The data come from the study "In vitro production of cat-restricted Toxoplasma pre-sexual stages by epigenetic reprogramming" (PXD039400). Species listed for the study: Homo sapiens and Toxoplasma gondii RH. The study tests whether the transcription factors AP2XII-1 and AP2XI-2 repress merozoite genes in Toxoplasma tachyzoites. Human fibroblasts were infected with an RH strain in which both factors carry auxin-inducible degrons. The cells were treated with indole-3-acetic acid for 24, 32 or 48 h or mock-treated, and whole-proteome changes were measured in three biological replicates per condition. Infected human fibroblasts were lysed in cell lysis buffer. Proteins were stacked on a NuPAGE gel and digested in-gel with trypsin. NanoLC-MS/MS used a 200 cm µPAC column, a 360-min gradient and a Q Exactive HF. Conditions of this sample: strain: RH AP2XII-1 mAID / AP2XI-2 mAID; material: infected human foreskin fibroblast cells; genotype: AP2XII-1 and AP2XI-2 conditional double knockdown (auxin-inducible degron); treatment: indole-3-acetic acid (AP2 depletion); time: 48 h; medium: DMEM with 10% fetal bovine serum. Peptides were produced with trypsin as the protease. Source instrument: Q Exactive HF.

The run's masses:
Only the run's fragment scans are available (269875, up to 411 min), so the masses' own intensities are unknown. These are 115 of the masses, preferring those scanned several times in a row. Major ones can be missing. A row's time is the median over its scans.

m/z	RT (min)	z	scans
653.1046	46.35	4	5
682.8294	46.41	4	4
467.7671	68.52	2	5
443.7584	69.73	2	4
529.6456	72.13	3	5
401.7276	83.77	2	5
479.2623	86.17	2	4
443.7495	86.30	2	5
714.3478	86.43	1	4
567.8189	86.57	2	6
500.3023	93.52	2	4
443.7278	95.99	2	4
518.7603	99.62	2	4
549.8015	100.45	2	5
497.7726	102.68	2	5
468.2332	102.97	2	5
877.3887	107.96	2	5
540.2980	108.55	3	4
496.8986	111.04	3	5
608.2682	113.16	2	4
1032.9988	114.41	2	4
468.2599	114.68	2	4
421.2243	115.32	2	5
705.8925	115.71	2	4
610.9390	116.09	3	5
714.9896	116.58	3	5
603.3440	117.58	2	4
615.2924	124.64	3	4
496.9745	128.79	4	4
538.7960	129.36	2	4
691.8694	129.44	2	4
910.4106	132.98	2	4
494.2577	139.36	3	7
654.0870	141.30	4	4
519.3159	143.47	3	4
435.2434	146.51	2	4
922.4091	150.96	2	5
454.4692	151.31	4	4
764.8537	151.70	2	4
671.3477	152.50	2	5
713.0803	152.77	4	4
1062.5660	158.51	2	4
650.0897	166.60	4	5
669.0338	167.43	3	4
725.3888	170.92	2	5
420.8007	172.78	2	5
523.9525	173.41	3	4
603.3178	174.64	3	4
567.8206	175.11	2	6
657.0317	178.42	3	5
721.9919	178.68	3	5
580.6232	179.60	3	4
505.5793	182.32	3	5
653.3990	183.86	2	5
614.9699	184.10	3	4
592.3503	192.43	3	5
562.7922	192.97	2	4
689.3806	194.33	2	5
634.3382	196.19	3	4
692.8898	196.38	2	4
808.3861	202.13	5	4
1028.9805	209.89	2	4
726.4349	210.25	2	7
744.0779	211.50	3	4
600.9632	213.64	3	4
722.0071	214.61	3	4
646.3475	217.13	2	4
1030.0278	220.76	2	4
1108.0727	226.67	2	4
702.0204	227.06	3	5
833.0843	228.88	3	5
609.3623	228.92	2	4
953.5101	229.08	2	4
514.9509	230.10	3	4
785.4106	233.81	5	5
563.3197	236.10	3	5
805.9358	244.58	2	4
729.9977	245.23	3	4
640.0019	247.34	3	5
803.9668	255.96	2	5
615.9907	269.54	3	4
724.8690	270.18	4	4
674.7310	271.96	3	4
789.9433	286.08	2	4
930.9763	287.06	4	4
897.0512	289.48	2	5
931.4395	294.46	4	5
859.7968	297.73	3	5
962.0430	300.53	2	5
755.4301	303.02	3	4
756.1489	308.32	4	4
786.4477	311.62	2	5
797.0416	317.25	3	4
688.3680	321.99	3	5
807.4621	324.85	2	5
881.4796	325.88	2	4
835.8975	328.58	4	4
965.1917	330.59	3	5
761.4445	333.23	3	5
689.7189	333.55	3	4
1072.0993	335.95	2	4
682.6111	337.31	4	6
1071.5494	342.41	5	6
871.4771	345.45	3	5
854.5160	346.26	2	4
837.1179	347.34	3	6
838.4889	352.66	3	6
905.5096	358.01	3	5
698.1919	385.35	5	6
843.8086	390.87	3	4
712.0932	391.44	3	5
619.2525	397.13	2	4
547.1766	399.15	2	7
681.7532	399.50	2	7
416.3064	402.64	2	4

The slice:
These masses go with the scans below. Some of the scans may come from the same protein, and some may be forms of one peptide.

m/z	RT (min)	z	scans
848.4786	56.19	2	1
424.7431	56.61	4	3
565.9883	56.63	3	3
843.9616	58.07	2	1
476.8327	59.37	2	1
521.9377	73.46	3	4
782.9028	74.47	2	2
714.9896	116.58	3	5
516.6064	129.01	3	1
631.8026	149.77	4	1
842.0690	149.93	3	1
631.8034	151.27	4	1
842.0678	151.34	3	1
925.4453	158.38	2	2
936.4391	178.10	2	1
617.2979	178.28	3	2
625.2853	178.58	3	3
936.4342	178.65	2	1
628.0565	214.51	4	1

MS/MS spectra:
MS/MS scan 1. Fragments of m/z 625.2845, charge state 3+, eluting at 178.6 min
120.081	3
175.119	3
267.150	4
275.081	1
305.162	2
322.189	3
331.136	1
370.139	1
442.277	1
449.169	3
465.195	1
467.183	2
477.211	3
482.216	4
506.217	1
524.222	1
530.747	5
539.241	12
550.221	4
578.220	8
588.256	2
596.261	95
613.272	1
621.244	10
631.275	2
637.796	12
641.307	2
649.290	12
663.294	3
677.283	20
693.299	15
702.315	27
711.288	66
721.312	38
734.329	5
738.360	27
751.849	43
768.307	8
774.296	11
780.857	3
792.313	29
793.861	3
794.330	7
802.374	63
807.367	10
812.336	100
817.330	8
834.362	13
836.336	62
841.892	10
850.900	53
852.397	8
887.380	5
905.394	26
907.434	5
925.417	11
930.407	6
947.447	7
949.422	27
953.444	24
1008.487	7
Assigned peaks: 175.119 [y1 +R], 322.189 [y2 +F], 482.216 [y3 +C[+57.0215]], 539.241 [y4 +G], 596.261 [y5 +G], 711.288 [y6 +D], 812.336 [y7 +T], 925.417 [y8 +L], 721.312 [b7], 836.336 [b8 +D], 949.422 [b9 +L], 305.162 [y2-NH3], 465.195 [y3-NH3], 794.330 [y7-H2O], 275.081 [internal GGC[+57.0215]], 120.081 [immonium F]
Possible sequences:
1. GNPTVEVDLLTDGGC[+57.0215]FR with an aluminium ion in place of three protons (+23.958 Da) (unlocalised) (prob. 90%)
Source protein: Enolase 2 (ENO2, Q9BPL7, Toxoplasma gondii)

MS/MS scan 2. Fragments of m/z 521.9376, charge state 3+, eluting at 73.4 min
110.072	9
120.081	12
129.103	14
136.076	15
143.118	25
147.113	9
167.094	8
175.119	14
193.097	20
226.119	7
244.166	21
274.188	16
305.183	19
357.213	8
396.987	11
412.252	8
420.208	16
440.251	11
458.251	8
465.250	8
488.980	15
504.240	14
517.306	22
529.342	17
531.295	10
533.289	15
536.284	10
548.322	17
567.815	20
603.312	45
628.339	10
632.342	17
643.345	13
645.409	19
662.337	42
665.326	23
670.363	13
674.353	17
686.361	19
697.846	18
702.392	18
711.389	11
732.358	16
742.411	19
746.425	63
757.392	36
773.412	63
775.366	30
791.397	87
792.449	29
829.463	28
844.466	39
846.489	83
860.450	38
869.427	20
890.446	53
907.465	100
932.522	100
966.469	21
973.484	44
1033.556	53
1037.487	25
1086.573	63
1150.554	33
Assigned peaks: 147.113 [y1 +K], 305.183 [y3 +GT], 420.208 [y4 +D], 533.289 [y5 +L], 662.337 [y6 +E], 890.446 [y8 +VE], 1037.487 [y9 +M[+15.9949]], 1150.554 [y10 +L], 674.353 [b6], 773.412 [b7 +V], 129.103 [y1-H2O], 973.484 [y9-CH4SO], 1086.573 [y10-CH4SO], 143.118 [a2]
Possible sequences:
1. GIDKLM[+15.9949]VEELDGTK (prob. 99%)
Source protein: Enolase 2 (ENO2, Q9BPL7, Toxoplasma gondii)

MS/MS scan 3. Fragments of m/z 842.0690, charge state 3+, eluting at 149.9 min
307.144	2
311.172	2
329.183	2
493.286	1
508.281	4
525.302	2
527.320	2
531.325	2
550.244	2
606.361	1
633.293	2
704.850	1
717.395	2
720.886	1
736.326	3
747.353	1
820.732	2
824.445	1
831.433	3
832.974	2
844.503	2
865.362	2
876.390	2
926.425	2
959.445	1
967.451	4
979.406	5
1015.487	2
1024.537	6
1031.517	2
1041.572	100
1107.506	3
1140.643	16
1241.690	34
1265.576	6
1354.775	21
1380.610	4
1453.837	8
Relative to scan 2, this peptide measures about 960.39 Da heavier. Shifted by that mass: that scan's y1 to 1107.506 (y8 here), y3 to 1265.576 (y10 here), y4 to 1380.610 (y11 here).
Assigned peaks: 307.144 [y2 +C[+57.0215]K], 550.244 [y4 +GW], 736.326 [y5 +W], 865.362 [y6 +E], 979.406 [y7 +N], 1107.506 [y8 +K], 1265.576 [y10 +GT], 633.293 [y10++], 1380.610 [y11 +D], 747.353 [y12++ +L], 876.390 [y14++ +EE], 527.320 [b5], 1031.517 [b9], 820.732 [precursor-CH4SO+++]
Possible sequences:
1. GIDKLM[+15.9949]VEELDGTKNEWGWC[+57.0215]K (prob. 90%)
Source protein: Enolase 2 (ENO2, Q9BPL7, Toxoplasma gondii)
Probable second peptide in the scan: QTVITVPLNGEGVSIR (2+), giving 329.183 [b3], 531.325 [y5], 717.395 [y7], 831.433 [y8], 1041.572 [y10], 1140.643 [y11], 1241.690 [y12], 1354.775 [y13], 1453.837 [y14]

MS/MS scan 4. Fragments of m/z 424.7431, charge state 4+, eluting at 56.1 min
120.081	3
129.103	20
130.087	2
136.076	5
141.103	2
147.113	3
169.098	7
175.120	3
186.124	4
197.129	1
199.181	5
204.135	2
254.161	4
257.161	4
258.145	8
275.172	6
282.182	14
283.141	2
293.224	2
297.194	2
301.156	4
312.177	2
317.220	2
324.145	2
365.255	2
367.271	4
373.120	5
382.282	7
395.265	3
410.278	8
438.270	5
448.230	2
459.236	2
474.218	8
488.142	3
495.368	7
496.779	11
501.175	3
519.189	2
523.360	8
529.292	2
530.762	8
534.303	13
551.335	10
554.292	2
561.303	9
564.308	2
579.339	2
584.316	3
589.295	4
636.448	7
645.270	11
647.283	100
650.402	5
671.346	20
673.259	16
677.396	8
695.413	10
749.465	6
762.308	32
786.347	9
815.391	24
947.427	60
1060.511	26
Assigned peaks: 147.113 [y1 +K], 275.172 [y2 +Q], 647.283 [y5 +PC[+57.0215]D], 324.145 [y5++], 762.308 [y6 +D], 947.427 [y8 +GK], 474.218 [y8++], 1060.511 [y9 +I], 530.762 [y9++], 671.346 [y12++ +PAL], 523.360 [b5], 636.448 [b6 +L], 129.103 [y1-H2O], 130.087 [y1-NH3], 257.161 [y2-H2O], 258.145 [y2-NH3], 395.265 [b8-NH3++], 199.181 [a2], 495.368 [a5], 141.103 [internal PA-CO], 169.098 [internal PA], 186.124 [internal GK], 282.182 [internal PAL], 297.194 [internal KPA], 373.120 [internal DPC[+57.0215]], 410.278 [internal IKPA], 488.142 [internal DPC[+57.0215]D], 501.175 [internal PC[+57.0215]DQ]
Possible sequences:
1. IIKPALIGKDPC[+57.0215]DQK (prob. 99%)
Source protein: Enolase 2 (ENO2, Q9BPL7, Toxoplasma gondii)

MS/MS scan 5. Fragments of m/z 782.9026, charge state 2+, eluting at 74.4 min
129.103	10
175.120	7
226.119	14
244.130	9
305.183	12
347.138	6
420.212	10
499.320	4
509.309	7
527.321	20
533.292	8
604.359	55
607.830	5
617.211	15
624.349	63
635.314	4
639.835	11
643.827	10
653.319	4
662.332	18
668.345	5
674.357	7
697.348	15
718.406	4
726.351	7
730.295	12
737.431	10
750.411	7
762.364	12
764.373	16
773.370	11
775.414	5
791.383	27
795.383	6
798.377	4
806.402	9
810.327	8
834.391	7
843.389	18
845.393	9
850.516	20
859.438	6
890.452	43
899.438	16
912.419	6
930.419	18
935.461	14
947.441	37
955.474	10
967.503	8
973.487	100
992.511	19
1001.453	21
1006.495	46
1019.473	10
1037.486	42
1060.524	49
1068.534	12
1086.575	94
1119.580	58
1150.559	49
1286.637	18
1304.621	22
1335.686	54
Assigned peaks: 305.183 [y3 +GTK], 420.212 [y4 +D], 533.292 [y5 +L], 662.332 [y6 +E], 791.383 [y7 +E], 890.452 [y8 +V], 1037.486 [y9 +M[+15.9949]], 1150.559 [y10 +L], 639.835 [y11++ +K], 697.348 [y12++ +D], 527.321 [b5], 674.357 [b6 +M[+15.9949]], 129.103 [y1-H2O], 773.370 [y7-H2O], 973.487 [y9-CH4SO], 1019.473 [y9-H2O], 1086.575 [y10-CH4SO], 509.309 [b5-H2O]
Possible sequences:
1. GIDKLM[+15.9949]VEELDGTK isolated at M+1 (prob. 99%)
Source protein: Enolase 2 (ENO2, Q9BPL7, Toxoplasma gondii)

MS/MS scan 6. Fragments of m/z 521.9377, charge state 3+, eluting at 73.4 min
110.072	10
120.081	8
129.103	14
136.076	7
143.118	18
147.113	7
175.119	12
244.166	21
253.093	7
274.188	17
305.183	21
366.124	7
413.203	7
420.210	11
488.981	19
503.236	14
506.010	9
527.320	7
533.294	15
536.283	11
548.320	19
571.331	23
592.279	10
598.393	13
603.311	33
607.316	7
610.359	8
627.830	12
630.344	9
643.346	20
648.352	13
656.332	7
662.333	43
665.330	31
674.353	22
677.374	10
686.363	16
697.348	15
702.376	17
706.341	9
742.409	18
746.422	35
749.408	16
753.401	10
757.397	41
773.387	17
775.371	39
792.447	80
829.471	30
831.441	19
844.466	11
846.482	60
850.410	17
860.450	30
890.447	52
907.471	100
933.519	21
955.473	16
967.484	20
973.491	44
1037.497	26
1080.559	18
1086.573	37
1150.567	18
Same precursor as scan 2 and at about the same time. The peaks in common include that scan's b6, y1, y3, y4, y5, y6, y8 and y10.
Assigned peaks: 147.113 [y1 +K], 305.183 [y3 +GT], 420.210 [y4 +D], 533.294 [y5 +L], 662.333 [y6 +E], 890.447 [y8 +VE], 1150.567 [y10 +LM[+15.9949]], 697.348 [y12++ +DK], 527.320 [b5], 674.353 [b6 +M[+15.9949]], 129.103 [y1-H2O], 973.491 [y9-CH4SO], 1086.573 [y10-CH4SO], 610.359 [b6-CH4SO], 143.118 [a2]
Possible sequences:
1. GIDKLM[+15.9949]VEELDGTK (prob. 99%)
Source protein: Enolase 2 (ENO2, Q9BPL7, Toxoplasma gondii)

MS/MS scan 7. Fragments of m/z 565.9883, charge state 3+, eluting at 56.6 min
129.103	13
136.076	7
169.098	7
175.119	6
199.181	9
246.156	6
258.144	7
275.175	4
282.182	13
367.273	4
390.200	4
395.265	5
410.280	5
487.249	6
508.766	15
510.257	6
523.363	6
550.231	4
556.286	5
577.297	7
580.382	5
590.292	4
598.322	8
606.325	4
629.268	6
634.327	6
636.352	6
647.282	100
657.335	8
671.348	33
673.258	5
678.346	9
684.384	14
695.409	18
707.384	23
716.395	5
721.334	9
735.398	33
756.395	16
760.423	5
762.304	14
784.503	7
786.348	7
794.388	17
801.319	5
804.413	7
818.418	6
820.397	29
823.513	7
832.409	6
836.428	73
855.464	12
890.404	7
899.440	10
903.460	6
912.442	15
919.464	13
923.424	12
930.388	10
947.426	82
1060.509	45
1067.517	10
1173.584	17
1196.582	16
The same neutral mass as scan 4, at another charge. Shared peaks include that scan's b5, y2, y5, y6, y8, y9 and y12++.
Assigned peaks: 275.175 [y2 +QK], 390.200 [y3 +D], 550.231 [y4 +C[+57.0215]], 647.282 [y5 +P], 762.304 [y6 +D], 890.404 [y7 +K], 947.426 [y8 +G], 1060.509 [y9 +I], 1173.584 [y10 +L], 671.348 [y12++ +PA], 735.398 [y13++ +K], 523.363 [b5], 129.103 [y1-H2O], 258.144 [y2-NH3], 629.268 [y5-H2O], 930.388 [y8-NH3], 395.265 [b8-NH3++], 199.181 [a2], 169.098 [internal PA], 282.182 [internal PAL], 410.280 [internal IKPA], 580.382 [internal PALIGK]
Possible sequences:
1. IIKPALIGKDPC[+57.0215]DQK (prob. 99%)
Source protein: Enolase 2 (ENO2, Q9BPL7, Toxoplasma gondii)

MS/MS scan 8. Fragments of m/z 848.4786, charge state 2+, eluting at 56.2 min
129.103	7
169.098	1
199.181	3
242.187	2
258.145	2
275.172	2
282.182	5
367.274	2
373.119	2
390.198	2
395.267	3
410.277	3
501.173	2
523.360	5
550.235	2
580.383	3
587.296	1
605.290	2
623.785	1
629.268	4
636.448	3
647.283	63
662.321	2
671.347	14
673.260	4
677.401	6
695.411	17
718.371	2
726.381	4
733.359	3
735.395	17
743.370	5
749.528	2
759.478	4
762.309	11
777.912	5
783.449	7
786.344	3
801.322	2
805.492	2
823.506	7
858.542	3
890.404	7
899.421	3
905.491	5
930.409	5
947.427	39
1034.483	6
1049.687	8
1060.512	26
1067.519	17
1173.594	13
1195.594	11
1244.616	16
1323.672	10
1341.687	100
The same neutral mass as scan 7, in a different charge state and at about the same time. Shared peaks include scan 7's y5, y6, y7, y8, y9, y10, y12++ and y13++.
Assigned peaks: 275.172 [y2 +QK], 390.198 [y3 +D], 550.235 [y4 +C[+57.0215]], 647.283 [y5 +P], 762.309 [y6 +D], 890.404 [y7 +K], 947.427 [y8 +G], 1060.512 [y9 +I], 1173.594 [y10 +L], 587.296 [y10++], 1341.687 [y12 +PA], 671.347 [y12++], 735.395 [y13++ +K], 523.360 [b5], 636.448 [b6 +L], 749.528 [b7 +I], 129.103 [y1-H2O], 258.145 [y2-NH3], 629.268 [y5-H2O], 930.409 [y8-NH3], 1323.672 [y12-H2O], 395.267 [b8-NH3++], 199.181 [a2], 169.098 [internal PA], 242.187 [internal IK], 282.182 [internal PAL], 373.119 [internal DPC[+57.0215]], 410.277 [internal IKPA], 501.173 [internal PC[+57.0215]DQ], 580.383 [internal PALIGK]
Possible sequences:
1. IIKPALIGKDPC[+57.0215]DQK (prob. 99%)
Source protein: Enolase 2 (ENO2, Q9BPL7, Toxoplasma gondii)

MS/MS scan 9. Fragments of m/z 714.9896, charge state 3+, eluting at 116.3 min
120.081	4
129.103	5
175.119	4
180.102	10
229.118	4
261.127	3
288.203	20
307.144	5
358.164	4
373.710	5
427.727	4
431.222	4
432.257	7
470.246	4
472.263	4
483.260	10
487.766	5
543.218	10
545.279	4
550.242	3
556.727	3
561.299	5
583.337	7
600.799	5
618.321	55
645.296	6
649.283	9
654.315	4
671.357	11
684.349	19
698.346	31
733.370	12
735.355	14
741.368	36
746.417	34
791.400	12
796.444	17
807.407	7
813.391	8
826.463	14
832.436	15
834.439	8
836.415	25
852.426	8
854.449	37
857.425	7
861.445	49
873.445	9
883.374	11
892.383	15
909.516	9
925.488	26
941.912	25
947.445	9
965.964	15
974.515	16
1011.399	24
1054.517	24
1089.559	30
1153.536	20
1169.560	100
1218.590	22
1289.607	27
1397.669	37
Assigned peaks: 307.144 [y2 +C[+57.0215]K], 550.242 [y4 +GW], 1011.399 [y7 +NEW[+31.9898]], 649.283 [y10++ +GTK], 892.383 [y14++], 941.912 [y15++ +V], 261.127 [b2 +LM[+15.9949]], 129.103 [y1-H2O], 883.374 [y14-H2O++]
Possible sequences:
1. LM[+15.9949]VEELDGTKNEW[+31.9898]GWC[+57.0215]K (prob. 35%)
Source protein: Enolase 2 (ENO2, Q9BPL7, Toxoplasma gondii), if the peptide is right

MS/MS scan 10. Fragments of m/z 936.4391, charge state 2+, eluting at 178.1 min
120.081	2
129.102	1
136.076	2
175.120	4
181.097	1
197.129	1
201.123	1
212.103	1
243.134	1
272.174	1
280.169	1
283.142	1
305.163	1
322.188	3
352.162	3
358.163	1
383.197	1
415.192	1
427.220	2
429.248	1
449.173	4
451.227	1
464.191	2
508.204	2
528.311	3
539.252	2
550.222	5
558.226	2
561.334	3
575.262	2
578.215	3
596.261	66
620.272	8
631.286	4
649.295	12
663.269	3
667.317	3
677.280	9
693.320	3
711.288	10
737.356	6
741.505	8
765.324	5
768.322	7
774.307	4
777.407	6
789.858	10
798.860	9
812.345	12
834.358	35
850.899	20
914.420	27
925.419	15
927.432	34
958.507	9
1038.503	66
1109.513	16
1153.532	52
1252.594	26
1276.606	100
Against scan 1, this peptide measures about 1.97 Da lighter. Recurring here: that scan's y1, y2, y5, y6, y7 and y8. Moved by the same mass: that scan's b8 to 834.358.
Assigned peaks: 175.120 [y1 +R], 322.188 [y2 +F], 596.261 [y5 +GGC[+57.0215]], 711.288 [y6 +D], 812.345 [y7 +T], 925.419 [y8 +L], 1038.503 [y9 +L], 1153.532 [y10 +D], 1252.594 [y11 +V], 850.899 [y15++], 620.272 [b6], 834.358 [b8 +VD], 1276.606 [b12], 305.163 [y2-NH3], 693.320 [y12-H2O++], 352.162 [b4-H2O], 451.227 [b5-H2O], 927.432 [precursor-H2O++], 201.123 [internal TV], 212.103 [internal NP], 120.081 [immonium F]
Possible sequences:
1. GNPTVEVDLLTDGGC[+57.0215]FR with a sodium ion in place of a proton (+21.982 Da) (unlocalised) (prob. 90%)
Source protein: Enolase 2 (ENO2, Q9BPL7, Toxoplasma gondii)

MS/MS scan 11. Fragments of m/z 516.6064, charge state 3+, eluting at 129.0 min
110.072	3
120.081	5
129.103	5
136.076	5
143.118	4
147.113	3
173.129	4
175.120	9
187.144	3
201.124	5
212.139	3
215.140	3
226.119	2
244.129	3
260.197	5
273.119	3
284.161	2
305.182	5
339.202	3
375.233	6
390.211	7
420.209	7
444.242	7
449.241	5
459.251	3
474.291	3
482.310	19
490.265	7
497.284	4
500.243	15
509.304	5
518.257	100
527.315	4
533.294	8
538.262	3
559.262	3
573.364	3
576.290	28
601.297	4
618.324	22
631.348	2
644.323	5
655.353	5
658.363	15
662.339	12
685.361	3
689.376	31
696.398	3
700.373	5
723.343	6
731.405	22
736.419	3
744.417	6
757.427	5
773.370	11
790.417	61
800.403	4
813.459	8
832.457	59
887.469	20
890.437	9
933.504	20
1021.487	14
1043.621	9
Relative to scan 2, this peptide measures about 15.99 Da lighter. Recurring here: scan 2's y1, y3, y4, y5, y6 and y8. Moved by the same mass: scan 2's b6 to 658.363, b7 to 757.427, y9 to 1021.487.
Assigned peaks: 147.113 [y1 +K], 305.182 [y3 +GT], 420.209 [y4 +D], 533.294 [y5 +L], 662.339 [y6 +E], 890.437 [y8 +VE], 1021.487 [y9 +M], 527.315 [b5], 658.363 [b6 +M], 757.427 [b7 +V], 129.103 [y1-H2O], 644.323 [y6-H2O], 773.370 [y7-H2O], 509.304 [b5-H2O], 143.118 [a2]
Possible sequences:
1. GIDKLMVEELDGTK (prob. 99%)
Source protein: Enolase 2 (ENO2, Q9BPL7, Toxoplasma gondii)

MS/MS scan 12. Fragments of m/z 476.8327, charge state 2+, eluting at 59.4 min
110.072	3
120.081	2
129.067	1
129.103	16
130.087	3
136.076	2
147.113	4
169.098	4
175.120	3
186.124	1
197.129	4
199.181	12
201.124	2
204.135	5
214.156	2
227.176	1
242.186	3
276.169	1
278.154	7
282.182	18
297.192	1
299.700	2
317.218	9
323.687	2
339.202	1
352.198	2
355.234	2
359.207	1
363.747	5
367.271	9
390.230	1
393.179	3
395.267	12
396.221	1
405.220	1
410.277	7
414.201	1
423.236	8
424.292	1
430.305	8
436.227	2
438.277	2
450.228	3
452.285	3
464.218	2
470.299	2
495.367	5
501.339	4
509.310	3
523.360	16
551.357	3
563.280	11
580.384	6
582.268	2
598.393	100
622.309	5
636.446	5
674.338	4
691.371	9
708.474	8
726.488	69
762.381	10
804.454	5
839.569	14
Against scan 8, the neutral mass is about 743.29 Da lighter. Recurring here: that scan's b5 and b6. Shifted by that mass: that scan's y7 to 147.113 (y1 here), y8 to 204.135 (y2 here), y9 to 317.218 (y3 here), y10 to 430.305 (y4 here), y12 to 598.393 (y6 here).
Assigned peaks: 147.113 [y1 +K], 204.135 [y2 +G], 317.218 [y3 +I], 430.305 [y4 +L], 501.339 [y5 +A], 598.393 [y6 +P], 299.700 [y6++], 726.488 [y7 +K], 363.747 [y7++], 839.569 [y8 +I], 227.176 [b2 +II], 523.360 [b5 +KPA], 636.446 [b6 +L], 129.103 [y1-H2O], 130.087 [y1-NH3], 186.124 [y2-H2O], 355.234 [y7-NH3++], 395.267 [b8-NH3++], 199.181 [a2], 495.367 [a5], 169.098 [internal PA], 242.186 [internal IK], 282.182 [internal PAL], 297.192 [internal KPA], 410.277 [internal IKPA], 452.285 [internal PALIG]
Possible sequences:
1. IIKPALIGK (prob. 99%)
Source protein: Enolase 2 (ENO2, Q9BPL7, Toxoplasma gondii)

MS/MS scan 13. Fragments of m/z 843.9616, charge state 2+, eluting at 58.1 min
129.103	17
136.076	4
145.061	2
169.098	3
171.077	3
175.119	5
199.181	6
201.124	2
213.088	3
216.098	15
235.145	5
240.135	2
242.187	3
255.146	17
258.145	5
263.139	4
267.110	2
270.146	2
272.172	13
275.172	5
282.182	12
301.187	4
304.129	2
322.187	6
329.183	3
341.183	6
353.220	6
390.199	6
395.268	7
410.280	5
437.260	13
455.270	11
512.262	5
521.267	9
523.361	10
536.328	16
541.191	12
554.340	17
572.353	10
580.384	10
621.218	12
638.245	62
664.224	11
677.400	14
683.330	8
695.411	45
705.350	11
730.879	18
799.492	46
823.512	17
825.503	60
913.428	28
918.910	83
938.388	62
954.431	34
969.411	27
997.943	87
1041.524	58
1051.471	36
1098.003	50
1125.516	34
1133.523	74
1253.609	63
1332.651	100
Relative to scan 8, this peptide measures about 9.03 Da lighter. The peaks in common include that scan's b5, y2 and y3. Shifted by that mass: scan 8's y4 to 541.191, y5 to 638.245, y8 to 938.388, y9 to 1051.471, y12 to 1332.651.
Assigned peaks: 275.172 [y2 +QK], 390.199 [y3 +D], 541.191 [y4 +C[+47.9847]], 638.245 [y5 +P], 938.388 [y8 +GKD], 1051.471 [y9 +I], 1332.651 [y12 +PAL], 730.879 [y13++ +K], 523.361 [b5], 129.103 [y1-H2O], 258.145 [y2-NH3], 621.218 [y5-NH3], 395.268 [b8-NH3++], 199.181 [a2], 282.182 [internal PAL], 341.183 [internal KDP], 410.280 [internal IKPA], 580.384 [internal PALIGK]
Possible sequences:
1. IIKPALIGKDPC[+47.9847]DQK (prob. 90%)
Source protein: Enolase 2 (ENO2, Q9BPL7, Toxoplasma gondii)

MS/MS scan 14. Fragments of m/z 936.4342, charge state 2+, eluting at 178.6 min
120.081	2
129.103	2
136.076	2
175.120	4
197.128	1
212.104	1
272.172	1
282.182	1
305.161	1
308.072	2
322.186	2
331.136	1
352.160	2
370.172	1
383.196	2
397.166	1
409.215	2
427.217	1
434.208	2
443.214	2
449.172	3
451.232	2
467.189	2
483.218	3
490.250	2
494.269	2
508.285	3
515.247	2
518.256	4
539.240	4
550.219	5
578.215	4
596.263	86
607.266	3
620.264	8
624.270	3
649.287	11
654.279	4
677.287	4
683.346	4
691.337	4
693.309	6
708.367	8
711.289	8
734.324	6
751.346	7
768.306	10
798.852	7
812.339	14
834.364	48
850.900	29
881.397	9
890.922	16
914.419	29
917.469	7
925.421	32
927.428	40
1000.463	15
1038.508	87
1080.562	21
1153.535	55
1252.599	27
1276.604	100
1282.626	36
Same precursor as scan 10. The peaks in common include that scan's y5, y6, y7, y8, y9, y10, y11 and y15++.
Assigned peaks: 175.120 [y1 +R], 322.186 [y2 +F], 539.240 [y4 +GC[+57.0215]], 596.263 [y5 +G], 711.289 [y6 +D], 812.339 [y7 +T], 925.421 [y8 +L], 1038.508 [y9 +L], 1153.535 [y10 +D], 1252.599 [y11 +V], 850.900 [y15++], 370.172 [b4], 620.264 [b6 +VE[+21.9819]], 834.364 [b8 +VD], 1276.604 [b12], 305.161 [y2-NH3], 693.309 [y12-H2O++], 352.160 [b4-H2O], 451.232 [b5-H2O], 927.428 [precursor-H2O++], 212.104 [internal NP], 120.081 [immonium F]
Possible sequences:
1. GNPTVEVDLLTDGGC[+57.0215]FR with a sodium ion in place of a proton (+21.982 Da) (unlocalised) (prob. 90%)
Source protein: Enolase 2 (ENO2, Q9BPL7, Toxoplasma gondii)

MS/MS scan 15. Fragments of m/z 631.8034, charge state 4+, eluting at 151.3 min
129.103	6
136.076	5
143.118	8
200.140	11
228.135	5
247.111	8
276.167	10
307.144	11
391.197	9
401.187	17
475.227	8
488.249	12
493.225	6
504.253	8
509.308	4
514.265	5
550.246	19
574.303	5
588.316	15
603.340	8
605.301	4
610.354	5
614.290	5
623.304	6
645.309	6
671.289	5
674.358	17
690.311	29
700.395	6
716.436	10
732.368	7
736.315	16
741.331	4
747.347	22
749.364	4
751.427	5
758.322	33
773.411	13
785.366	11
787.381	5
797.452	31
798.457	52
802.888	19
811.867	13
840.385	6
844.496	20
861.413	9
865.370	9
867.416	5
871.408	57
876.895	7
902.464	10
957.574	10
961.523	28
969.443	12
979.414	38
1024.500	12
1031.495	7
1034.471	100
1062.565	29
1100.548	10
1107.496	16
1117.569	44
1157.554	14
The same neutral mass as scan 3, at another charge. Shared peaks include scan 3's b9, y2, y4, y5, y6, y7, y8 and y12++.
Assigned peaks: 307.144 [y2 +C[+57.0215]K], 493.225 [y3 +W], 247.111 [y3++], 550.246 [y4 +G], 736.315 [y5 +W], 865.370 [y6 +E], 979.414 [y7 +N], 1107.496 [y8 +K], 747.347 [y12++], 811.867 [y13++ +E], 785.366 [y19+++], 674.358 [b6], 773.411 [b7 +V], 902.464 [b8 +E], 1031.495 [b9 +E], 129.103 [y1-H2O], 509.308 [b5-H2O], 610.354 [b6-CH4SO], 143.118 [a2], 504.253 [internal DKLM[+15.9949]]
Possible sequences:
1. GIDKLM[+15.9949]VEELDGTKNEWGWC[+57.0215]K (prob. 99%)
Source protein: Enolase 2 (ENO2, Q9BPL7, Toxoplasma gondii)

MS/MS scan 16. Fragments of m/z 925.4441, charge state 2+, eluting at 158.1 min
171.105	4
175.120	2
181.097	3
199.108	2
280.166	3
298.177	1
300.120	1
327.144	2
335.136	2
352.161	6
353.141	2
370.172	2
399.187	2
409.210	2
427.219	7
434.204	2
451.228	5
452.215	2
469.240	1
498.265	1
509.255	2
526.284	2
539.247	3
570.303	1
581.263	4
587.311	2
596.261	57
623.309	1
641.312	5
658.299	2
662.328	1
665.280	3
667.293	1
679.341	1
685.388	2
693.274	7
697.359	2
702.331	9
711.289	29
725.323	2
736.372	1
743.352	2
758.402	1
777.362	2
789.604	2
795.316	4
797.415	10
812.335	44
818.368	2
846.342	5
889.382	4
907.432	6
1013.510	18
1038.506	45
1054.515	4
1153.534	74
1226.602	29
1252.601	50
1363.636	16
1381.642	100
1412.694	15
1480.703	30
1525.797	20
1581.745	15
Against scan 14, this peptide measures about 21.98 Da lighter. The peaks in common include scan 14's b4, y1, y5, y6, y7, y9, y10 and y11.
Assigned peaks: 175.120 [y1 +R], 596.261 [y5], 711.289 [y6 +D], 812.335 [y7 +T], 1038.506 [y9 +LL], 1153.534 [y10 +D], 1252.601 [y11 +V], 1381.642 [y12 +E], 1480.703 [y13 +V], 1581.745 [y14 +T], 370.172 [b4], 469.240 [b5 +V], 697.359 [b7 +EV], 693.274 [y6-H2O], 795.316 [y7-NH3], 1363.636 [y12-H2O], 352.161 [b4-H2O], 451.228 [b5-H2O], 452.215 [b5-NH3], 581.263 [b6-NH3], 679.341 [b7-H2O], 181.097 [internal PT-H2O], 199.108 [internal PT], 280.166 [internal PTV-H2O], 298.177 [internal PTV], 427.219 [internal PTVE], 526.284 [internal PTVEV], 641.312 [internal PTVEVD]
Possible sequences:
1. GNPTVEVDLLTDGGC[+57.0215]FR (prob. 99%)
Source protein: Enolase 2 (ENO2, Q9BPL7, Toxoplasma gondii)

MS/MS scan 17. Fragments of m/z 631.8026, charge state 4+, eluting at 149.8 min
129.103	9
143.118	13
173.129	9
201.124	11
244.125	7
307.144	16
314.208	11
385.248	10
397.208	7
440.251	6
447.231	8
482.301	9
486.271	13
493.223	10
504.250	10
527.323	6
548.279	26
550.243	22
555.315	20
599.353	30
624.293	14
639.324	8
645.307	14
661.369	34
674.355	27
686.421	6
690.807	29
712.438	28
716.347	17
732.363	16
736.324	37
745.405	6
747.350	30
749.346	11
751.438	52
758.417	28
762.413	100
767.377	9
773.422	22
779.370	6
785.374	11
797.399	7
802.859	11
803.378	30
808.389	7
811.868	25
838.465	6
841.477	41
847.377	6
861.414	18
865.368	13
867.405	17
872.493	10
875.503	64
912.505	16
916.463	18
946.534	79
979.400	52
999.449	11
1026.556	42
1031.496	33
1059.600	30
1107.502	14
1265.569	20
Same precursor as scan 15, but 2 min earlier. Recurring here: scan 15's y4, y5, y6, y7, y8, y12++, y13++ and y19+++.
Assigned peaks: 307.144 [y2 +C[+57.0215]K], 493.223 [y3 +W], 550.243 [y4 +G], 736.324 [y5 +W], 865.368 [y6 +E], 979.400 [y7 +N], 1107.502 [y8 +K], 1265.569 [y10 +GT], 690.807 [y11++ +D], 747.350 [y12++ +L], 811.868 [y13++ +E], 999.449 [y16++ +M[+15.9949]VE], 785.374 [y19+++ +DKL], 527.323 [b5], 674.355 [b6 +M[+15.9949]], 773.422 [b7 +V], 1031.496 [b9 +EE], 129.103 [y1-H2O], 624.293 [y10-H2O++], 802.859 [y13-H2O++], 397.208 [b4-NH3], 838.465 [b8-CH4SO], 143.118 [a2], 504.250 [internal DKLM[+15.9949]]
Possible sequences:
1. GIDKLM[+15.9949]VEELDGTKNEWGWC[+57.0215]K (prob. 99%)
Source protein: Enolase 2 (ENO2, Q9BPL7, Toxoplasma gondii)
Probable second peptide in the scan: SLLALTLTSQGR (2+), giving 201.124 [b2], 314.208 [b3], 385.248 [b4], 447.231 [y4], 548.279 [y5], 762.413 [y7], 946.534 [y9]

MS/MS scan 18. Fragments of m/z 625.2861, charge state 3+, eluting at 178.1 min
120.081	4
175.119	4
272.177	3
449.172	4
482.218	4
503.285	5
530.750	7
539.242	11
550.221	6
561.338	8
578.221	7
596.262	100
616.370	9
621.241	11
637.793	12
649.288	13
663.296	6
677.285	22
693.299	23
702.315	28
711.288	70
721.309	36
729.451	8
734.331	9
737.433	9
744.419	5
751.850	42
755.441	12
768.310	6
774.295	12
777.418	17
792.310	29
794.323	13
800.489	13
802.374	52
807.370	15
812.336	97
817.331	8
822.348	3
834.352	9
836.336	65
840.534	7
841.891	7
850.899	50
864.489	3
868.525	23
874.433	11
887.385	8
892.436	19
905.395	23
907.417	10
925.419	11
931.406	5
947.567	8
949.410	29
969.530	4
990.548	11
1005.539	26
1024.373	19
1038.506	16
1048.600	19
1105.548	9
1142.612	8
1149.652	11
Same precursor as scan 1. The peaks in common include scan 1's b9, y1, y3, y4, y5, y6, y7 and y8.
Assigned peaks: 175.119 [y1 +R], 482.218 [y3 +C[+57.0215]F], 539.242 [y4 +G], 596.262 [y5 +G], 711.288 [y6 +D], 812.336 [y7 +T], 925.419 [y8 +L], 1038.506 [y9 +L], 721.309 [b7], 836.336 [b8 +D], 949.410 [b9 +L], 794.323 [y7-H2O], 907.417 [y8-H2O], 931.406 [b9-H2O], 120.081 [immonium F]
Possible sequences:
1. GNPTVEVDLLTDGGC[+57.0215]FR with an aluminium ion in place of three protons (+23.958 Da); the site is not settled (prob. 90%)
Source protein: Enolase 2 (ENO2, Q9BPL7, Toxoplasma gondii)

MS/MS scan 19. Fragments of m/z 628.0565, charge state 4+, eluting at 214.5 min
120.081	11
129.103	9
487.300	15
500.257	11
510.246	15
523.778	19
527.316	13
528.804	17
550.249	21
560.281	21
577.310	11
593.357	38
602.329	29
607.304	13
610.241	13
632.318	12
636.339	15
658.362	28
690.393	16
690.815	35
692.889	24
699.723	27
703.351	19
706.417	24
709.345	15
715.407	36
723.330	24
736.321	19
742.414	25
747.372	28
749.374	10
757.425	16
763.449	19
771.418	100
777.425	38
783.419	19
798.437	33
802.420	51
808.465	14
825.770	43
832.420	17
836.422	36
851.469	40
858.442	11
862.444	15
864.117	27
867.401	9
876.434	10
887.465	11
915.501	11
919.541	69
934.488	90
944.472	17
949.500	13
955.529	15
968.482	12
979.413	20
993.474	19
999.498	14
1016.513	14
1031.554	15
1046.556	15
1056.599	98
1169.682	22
Assigned peaks: 550.249 [y4], 736.321 [y5 +W], 979.413 [y7 +NE], 690.815 [y11++], 527.316 [b5], 658.362 [b6 +M], 757.425 [b7 +V], 129.103 [y1-H2O], 999.498 [b18-H2O++]
Possible sequences:
1. GIDKLMVEELDGTKNEWGWC[+57.0215]K isolated at M+1 (prob. 90%)
Source protein: Enolase 2 (ENO2, Q9BPL7, Toxoplasma gondii)

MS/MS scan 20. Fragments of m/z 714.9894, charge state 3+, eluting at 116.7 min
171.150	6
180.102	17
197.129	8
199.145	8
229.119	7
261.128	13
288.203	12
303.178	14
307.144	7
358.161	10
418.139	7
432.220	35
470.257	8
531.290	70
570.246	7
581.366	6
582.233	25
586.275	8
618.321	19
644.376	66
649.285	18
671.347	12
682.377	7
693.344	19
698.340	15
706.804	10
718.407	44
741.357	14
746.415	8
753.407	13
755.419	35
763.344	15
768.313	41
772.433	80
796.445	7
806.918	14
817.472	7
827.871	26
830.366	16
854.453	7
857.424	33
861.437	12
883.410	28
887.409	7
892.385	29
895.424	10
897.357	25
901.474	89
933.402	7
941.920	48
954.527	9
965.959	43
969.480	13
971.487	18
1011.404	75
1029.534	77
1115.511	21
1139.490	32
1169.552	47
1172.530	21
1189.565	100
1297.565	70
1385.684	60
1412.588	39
Assigned peaks: 307.144 [y2 +C[+57.0215]K], 582.233 [y4 +GW[+31.9898]], 768.313 [y5 +W], 897.357 [y6 +E], 1011.404 [y7 +N], 1139.490 [y8 +K], 570.246 [y8++], 1297.565 [y10 +GT], 649.285 [y10++], 1412.588 [y11 +D], 706.804 [y11++], 763.344 [y12++ +L], 827.871 [y13++ +E], 892.385 [y14++ +E], 941.920 [y15++ +V], 261.128 [b2 +LM[+15.9949]], 933.402 [y15-NH3++], 197.129 [b2-CH4SO], 358.161 [internal VEE]
Possible sequences:
1. LM[+15.9949]VEELDGTKNEWGW[+31.9898]C[+57.0215]K (prob. 85%)
Source protein: Enolase 2 (ENO2, Q9BPL7, Toxoplasma gondii)

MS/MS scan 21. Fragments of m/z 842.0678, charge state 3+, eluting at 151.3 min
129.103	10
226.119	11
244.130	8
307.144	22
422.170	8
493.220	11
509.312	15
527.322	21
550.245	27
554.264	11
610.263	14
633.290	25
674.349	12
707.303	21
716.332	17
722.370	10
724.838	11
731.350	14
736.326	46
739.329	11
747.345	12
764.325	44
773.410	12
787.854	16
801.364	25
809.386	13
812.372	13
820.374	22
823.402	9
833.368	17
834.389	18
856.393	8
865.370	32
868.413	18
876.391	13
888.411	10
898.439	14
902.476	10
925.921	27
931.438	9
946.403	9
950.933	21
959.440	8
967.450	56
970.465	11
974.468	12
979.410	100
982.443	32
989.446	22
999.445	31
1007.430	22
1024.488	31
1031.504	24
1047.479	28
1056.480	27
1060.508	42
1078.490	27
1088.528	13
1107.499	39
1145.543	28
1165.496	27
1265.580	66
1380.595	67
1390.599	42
Same neutral mass as scan 17, at another charge, but 2 min later. Shared peaks include that scan's y4, y5, y6, y7, y8, y10, y12++ and y16++.
Assigned peaks: 307.144 [y2 +C[+57.0215]K], 493.220 [y3 +W], 550.245 [y4 +G], 736.326 [y5 +W], 865.370 [y6 +E], 979.410 [y7 +N], 1107.499 [y8 +K], 554.264 [y8++], 1265.580 [y10 +GT], 633.290 [y10++], 1380.595 [y11 +D], 747.345 [y12++ +L], 876.391 [y14++ +EE], 925.921 [y15++ +V], 999.445 [y16++ +M[+15.9949]], 527.322 [b5], 674.349 [b6 +M[+15.9949]], 773.410 [b7 +V], 902.476 [b8 +E], 1031.504 [b9 +E], 129.103 [y1-H2O], 1047.479 [y17-NH3++], 509.312 [b5-H2O], 244.130 [internal DK]
Possible sequences:
1. GIDKLM[+15.9949]VEELDGTKNEWGWC[+57.0215]K (prob. 99%)
Source protein: Enolase 2 (ENO2, Q9BPL7, Toxoplasma gondii)

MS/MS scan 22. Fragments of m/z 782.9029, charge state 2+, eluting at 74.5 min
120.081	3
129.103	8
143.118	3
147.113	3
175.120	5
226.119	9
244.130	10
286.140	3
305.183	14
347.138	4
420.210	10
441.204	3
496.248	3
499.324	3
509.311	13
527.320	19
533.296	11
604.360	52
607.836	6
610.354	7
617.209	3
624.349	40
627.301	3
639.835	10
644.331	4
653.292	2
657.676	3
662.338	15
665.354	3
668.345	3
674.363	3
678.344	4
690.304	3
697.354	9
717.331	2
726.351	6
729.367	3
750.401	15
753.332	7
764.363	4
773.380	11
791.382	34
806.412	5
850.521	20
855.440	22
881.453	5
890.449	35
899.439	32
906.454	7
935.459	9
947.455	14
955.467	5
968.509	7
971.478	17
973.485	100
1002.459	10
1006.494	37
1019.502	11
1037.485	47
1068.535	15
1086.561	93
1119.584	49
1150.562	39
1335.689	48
Assigned peaks: 147.113 [y1 +K], 305.183 [y3 +GT], 420.210 [y4 +D], 533.296 [y5 +L], 662.338 [y6 +E], 791.382 [y7 +E], 890.449 [y8 +V], 1037.485 [y9 +M[+15.9949]], 1150.562 [y10 +L], 639.835 [y11++ +K], 697.354 [y12++ +D], 286.140 [b3 +GID], 527.320 [b5 +KL], 674.363 [b6 +M[+15.9949]], 129.103 [y1-H2O], 644.331 [y6-H2O], 973.485 [y9-CH4SO], 607.836 [y11-CH4SO++], 665.354 [y12-CH4SO++], 509.311 [b5-H2O], 610.354 [b6-CH4SO], 143.118 [a2], 499.324 [a5], 750.401 [precursor-CH4SO++]
Possible sequences:
1. GIDKLM[+15.9949]VEELDGTK isolated at M+1 (prob. 99%)
Source protein: Enolase 2 (ENO2, Q9BPL7, Toxoplasma gondii)

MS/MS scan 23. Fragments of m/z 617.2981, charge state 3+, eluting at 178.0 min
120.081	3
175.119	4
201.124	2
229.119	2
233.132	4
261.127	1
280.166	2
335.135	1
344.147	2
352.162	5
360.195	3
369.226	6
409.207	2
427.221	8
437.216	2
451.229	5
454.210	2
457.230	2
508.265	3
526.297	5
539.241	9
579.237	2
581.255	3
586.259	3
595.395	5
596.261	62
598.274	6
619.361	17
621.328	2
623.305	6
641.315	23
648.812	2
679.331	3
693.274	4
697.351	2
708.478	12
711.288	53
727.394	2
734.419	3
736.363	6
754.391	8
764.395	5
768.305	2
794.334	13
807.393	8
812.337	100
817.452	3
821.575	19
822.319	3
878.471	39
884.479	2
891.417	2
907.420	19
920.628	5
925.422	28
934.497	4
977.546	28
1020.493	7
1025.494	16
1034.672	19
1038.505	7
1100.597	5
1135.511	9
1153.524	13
The same neutral mass as scan 16, at another charge, but 20 min later. Shared peaks include that scan's b7, y1, y5, y6, y7, y9 and y10.
Assigned peaks: 175.119 [y1 +R], 539.241 [y4 +GC[+57.0215]F], 596.261 [y5 +G], 711.288 [y6 +D], 812.337 [y7 +T], 925.422 [y8 +L], 1038.505 [y9 +L], 1153.524 [y10 +D], 697.351 [b7], 579.237 [y5-NH3], 693.274 [y6-H2O], 794.334 [y7-H2O], 907.420 [y8-H2O], 454.210 [y8-H2O++], 1020.493 [y9-H2O], 1135.511 [y10-H2O], 352.162 [b4-H2O], 451.229 [b5-H2O], 581.255 [b6-NH3], 201.124 [internal TV], 229.119 [internal VE], 344.147 [internal EVD], 427.221 [internal PTVE], 457.230 [internal EVDL], 641.315 [internal PTVEVD], 120.081 [immonium F]
Possible sequences:
1. GNPTVEVDLLTDGGC[+57.0215]FR (prob. 99%)
Source protein: Enolase 2 (ENO2, Q9BPL7, Toxoplasma gondii)

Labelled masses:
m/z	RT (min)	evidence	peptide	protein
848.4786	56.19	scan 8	IIKPALIGKDPC[+57.0215]DQK	ENO2
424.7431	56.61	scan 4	IIKPALIGKDPC[+57.0215]DQK	ENO2
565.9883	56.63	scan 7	IIKPALIGKDPC[+57.0215]DQK	ENO2
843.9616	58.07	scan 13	IIKPALIGKDPC[+47.9847]DQK	ENO2
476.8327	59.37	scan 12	IIKPALIGK	ENO2
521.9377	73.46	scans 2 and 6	GIDKLM[+15.9949]VEELDGTK	ENO2
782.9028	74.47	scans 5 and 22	GIDKLM[+15.9949]VEELDGTK isolated at M+1	ENO2
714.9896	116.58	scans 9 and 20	LM[+15.9949]VEELDGTKNEWGW[+31.9898]C[+57.0215]K	ENO2
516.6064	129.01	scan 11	GIDKLMVEELDGTK	ENO2
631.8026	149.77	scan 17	GIDKLM[+15.9949]VEELDGTKNEWGWC[+57.0215]K	ENO2
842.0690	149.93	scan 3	GIDKLM[+15.9949]VEELDGTKNEWGWC[+57.0215]K	ENO2
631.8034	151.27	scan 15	GIDKLM[+15.9949]VEELDGTKNEWGWC[+57.0215]K	ENO2
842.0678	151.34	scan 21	GIDKLM[+15.9949]VEELDGTKNEWGWC[+57.0215]K	ENO2
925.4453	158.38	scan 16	GNPTVEVDLLTDGGC[+57.0215]FR	ENO2
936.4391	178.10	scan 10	GNPTVEVDLLTDGGC[+57.0215]FR with a sodium ion in place of a proton (+21.982 Da) (unlocalised)	ENO2
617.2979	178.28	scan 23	GNPTVEVDLLTDGGC[+57.0215]FR	ENO2
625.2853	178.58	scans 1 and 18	GNPTVEVDLLTDGGC[+57.0215]FR, carrying an aluminium ion in place of three protons (+23.958 Da) at an undetermined site	ENO2
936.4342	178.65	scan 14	GNPTVEVDLLTDGGC[+57.0215]FR + a sodium ion in place of a proton (+21.982 Da) (site open)	ENO2
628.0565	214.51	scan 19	GIDKLMVEELDGTKNEWGWC[+57.0215]K isolated at M+1	ENO2

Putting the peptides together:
- Scans 1, 2, 3, 4, 5, 6, 7, 8, 10, 11, 12, 13, 14, 15, 16, 17, 18, 19, 20, 21, 22 and 23: 6 peptides of Enolase 2 (ENO2, Q9BPL7, Toxoplasma gondii). These scans cover residues 17-33 and 73-108 of its 444 residues. Scan 9 may belong here too.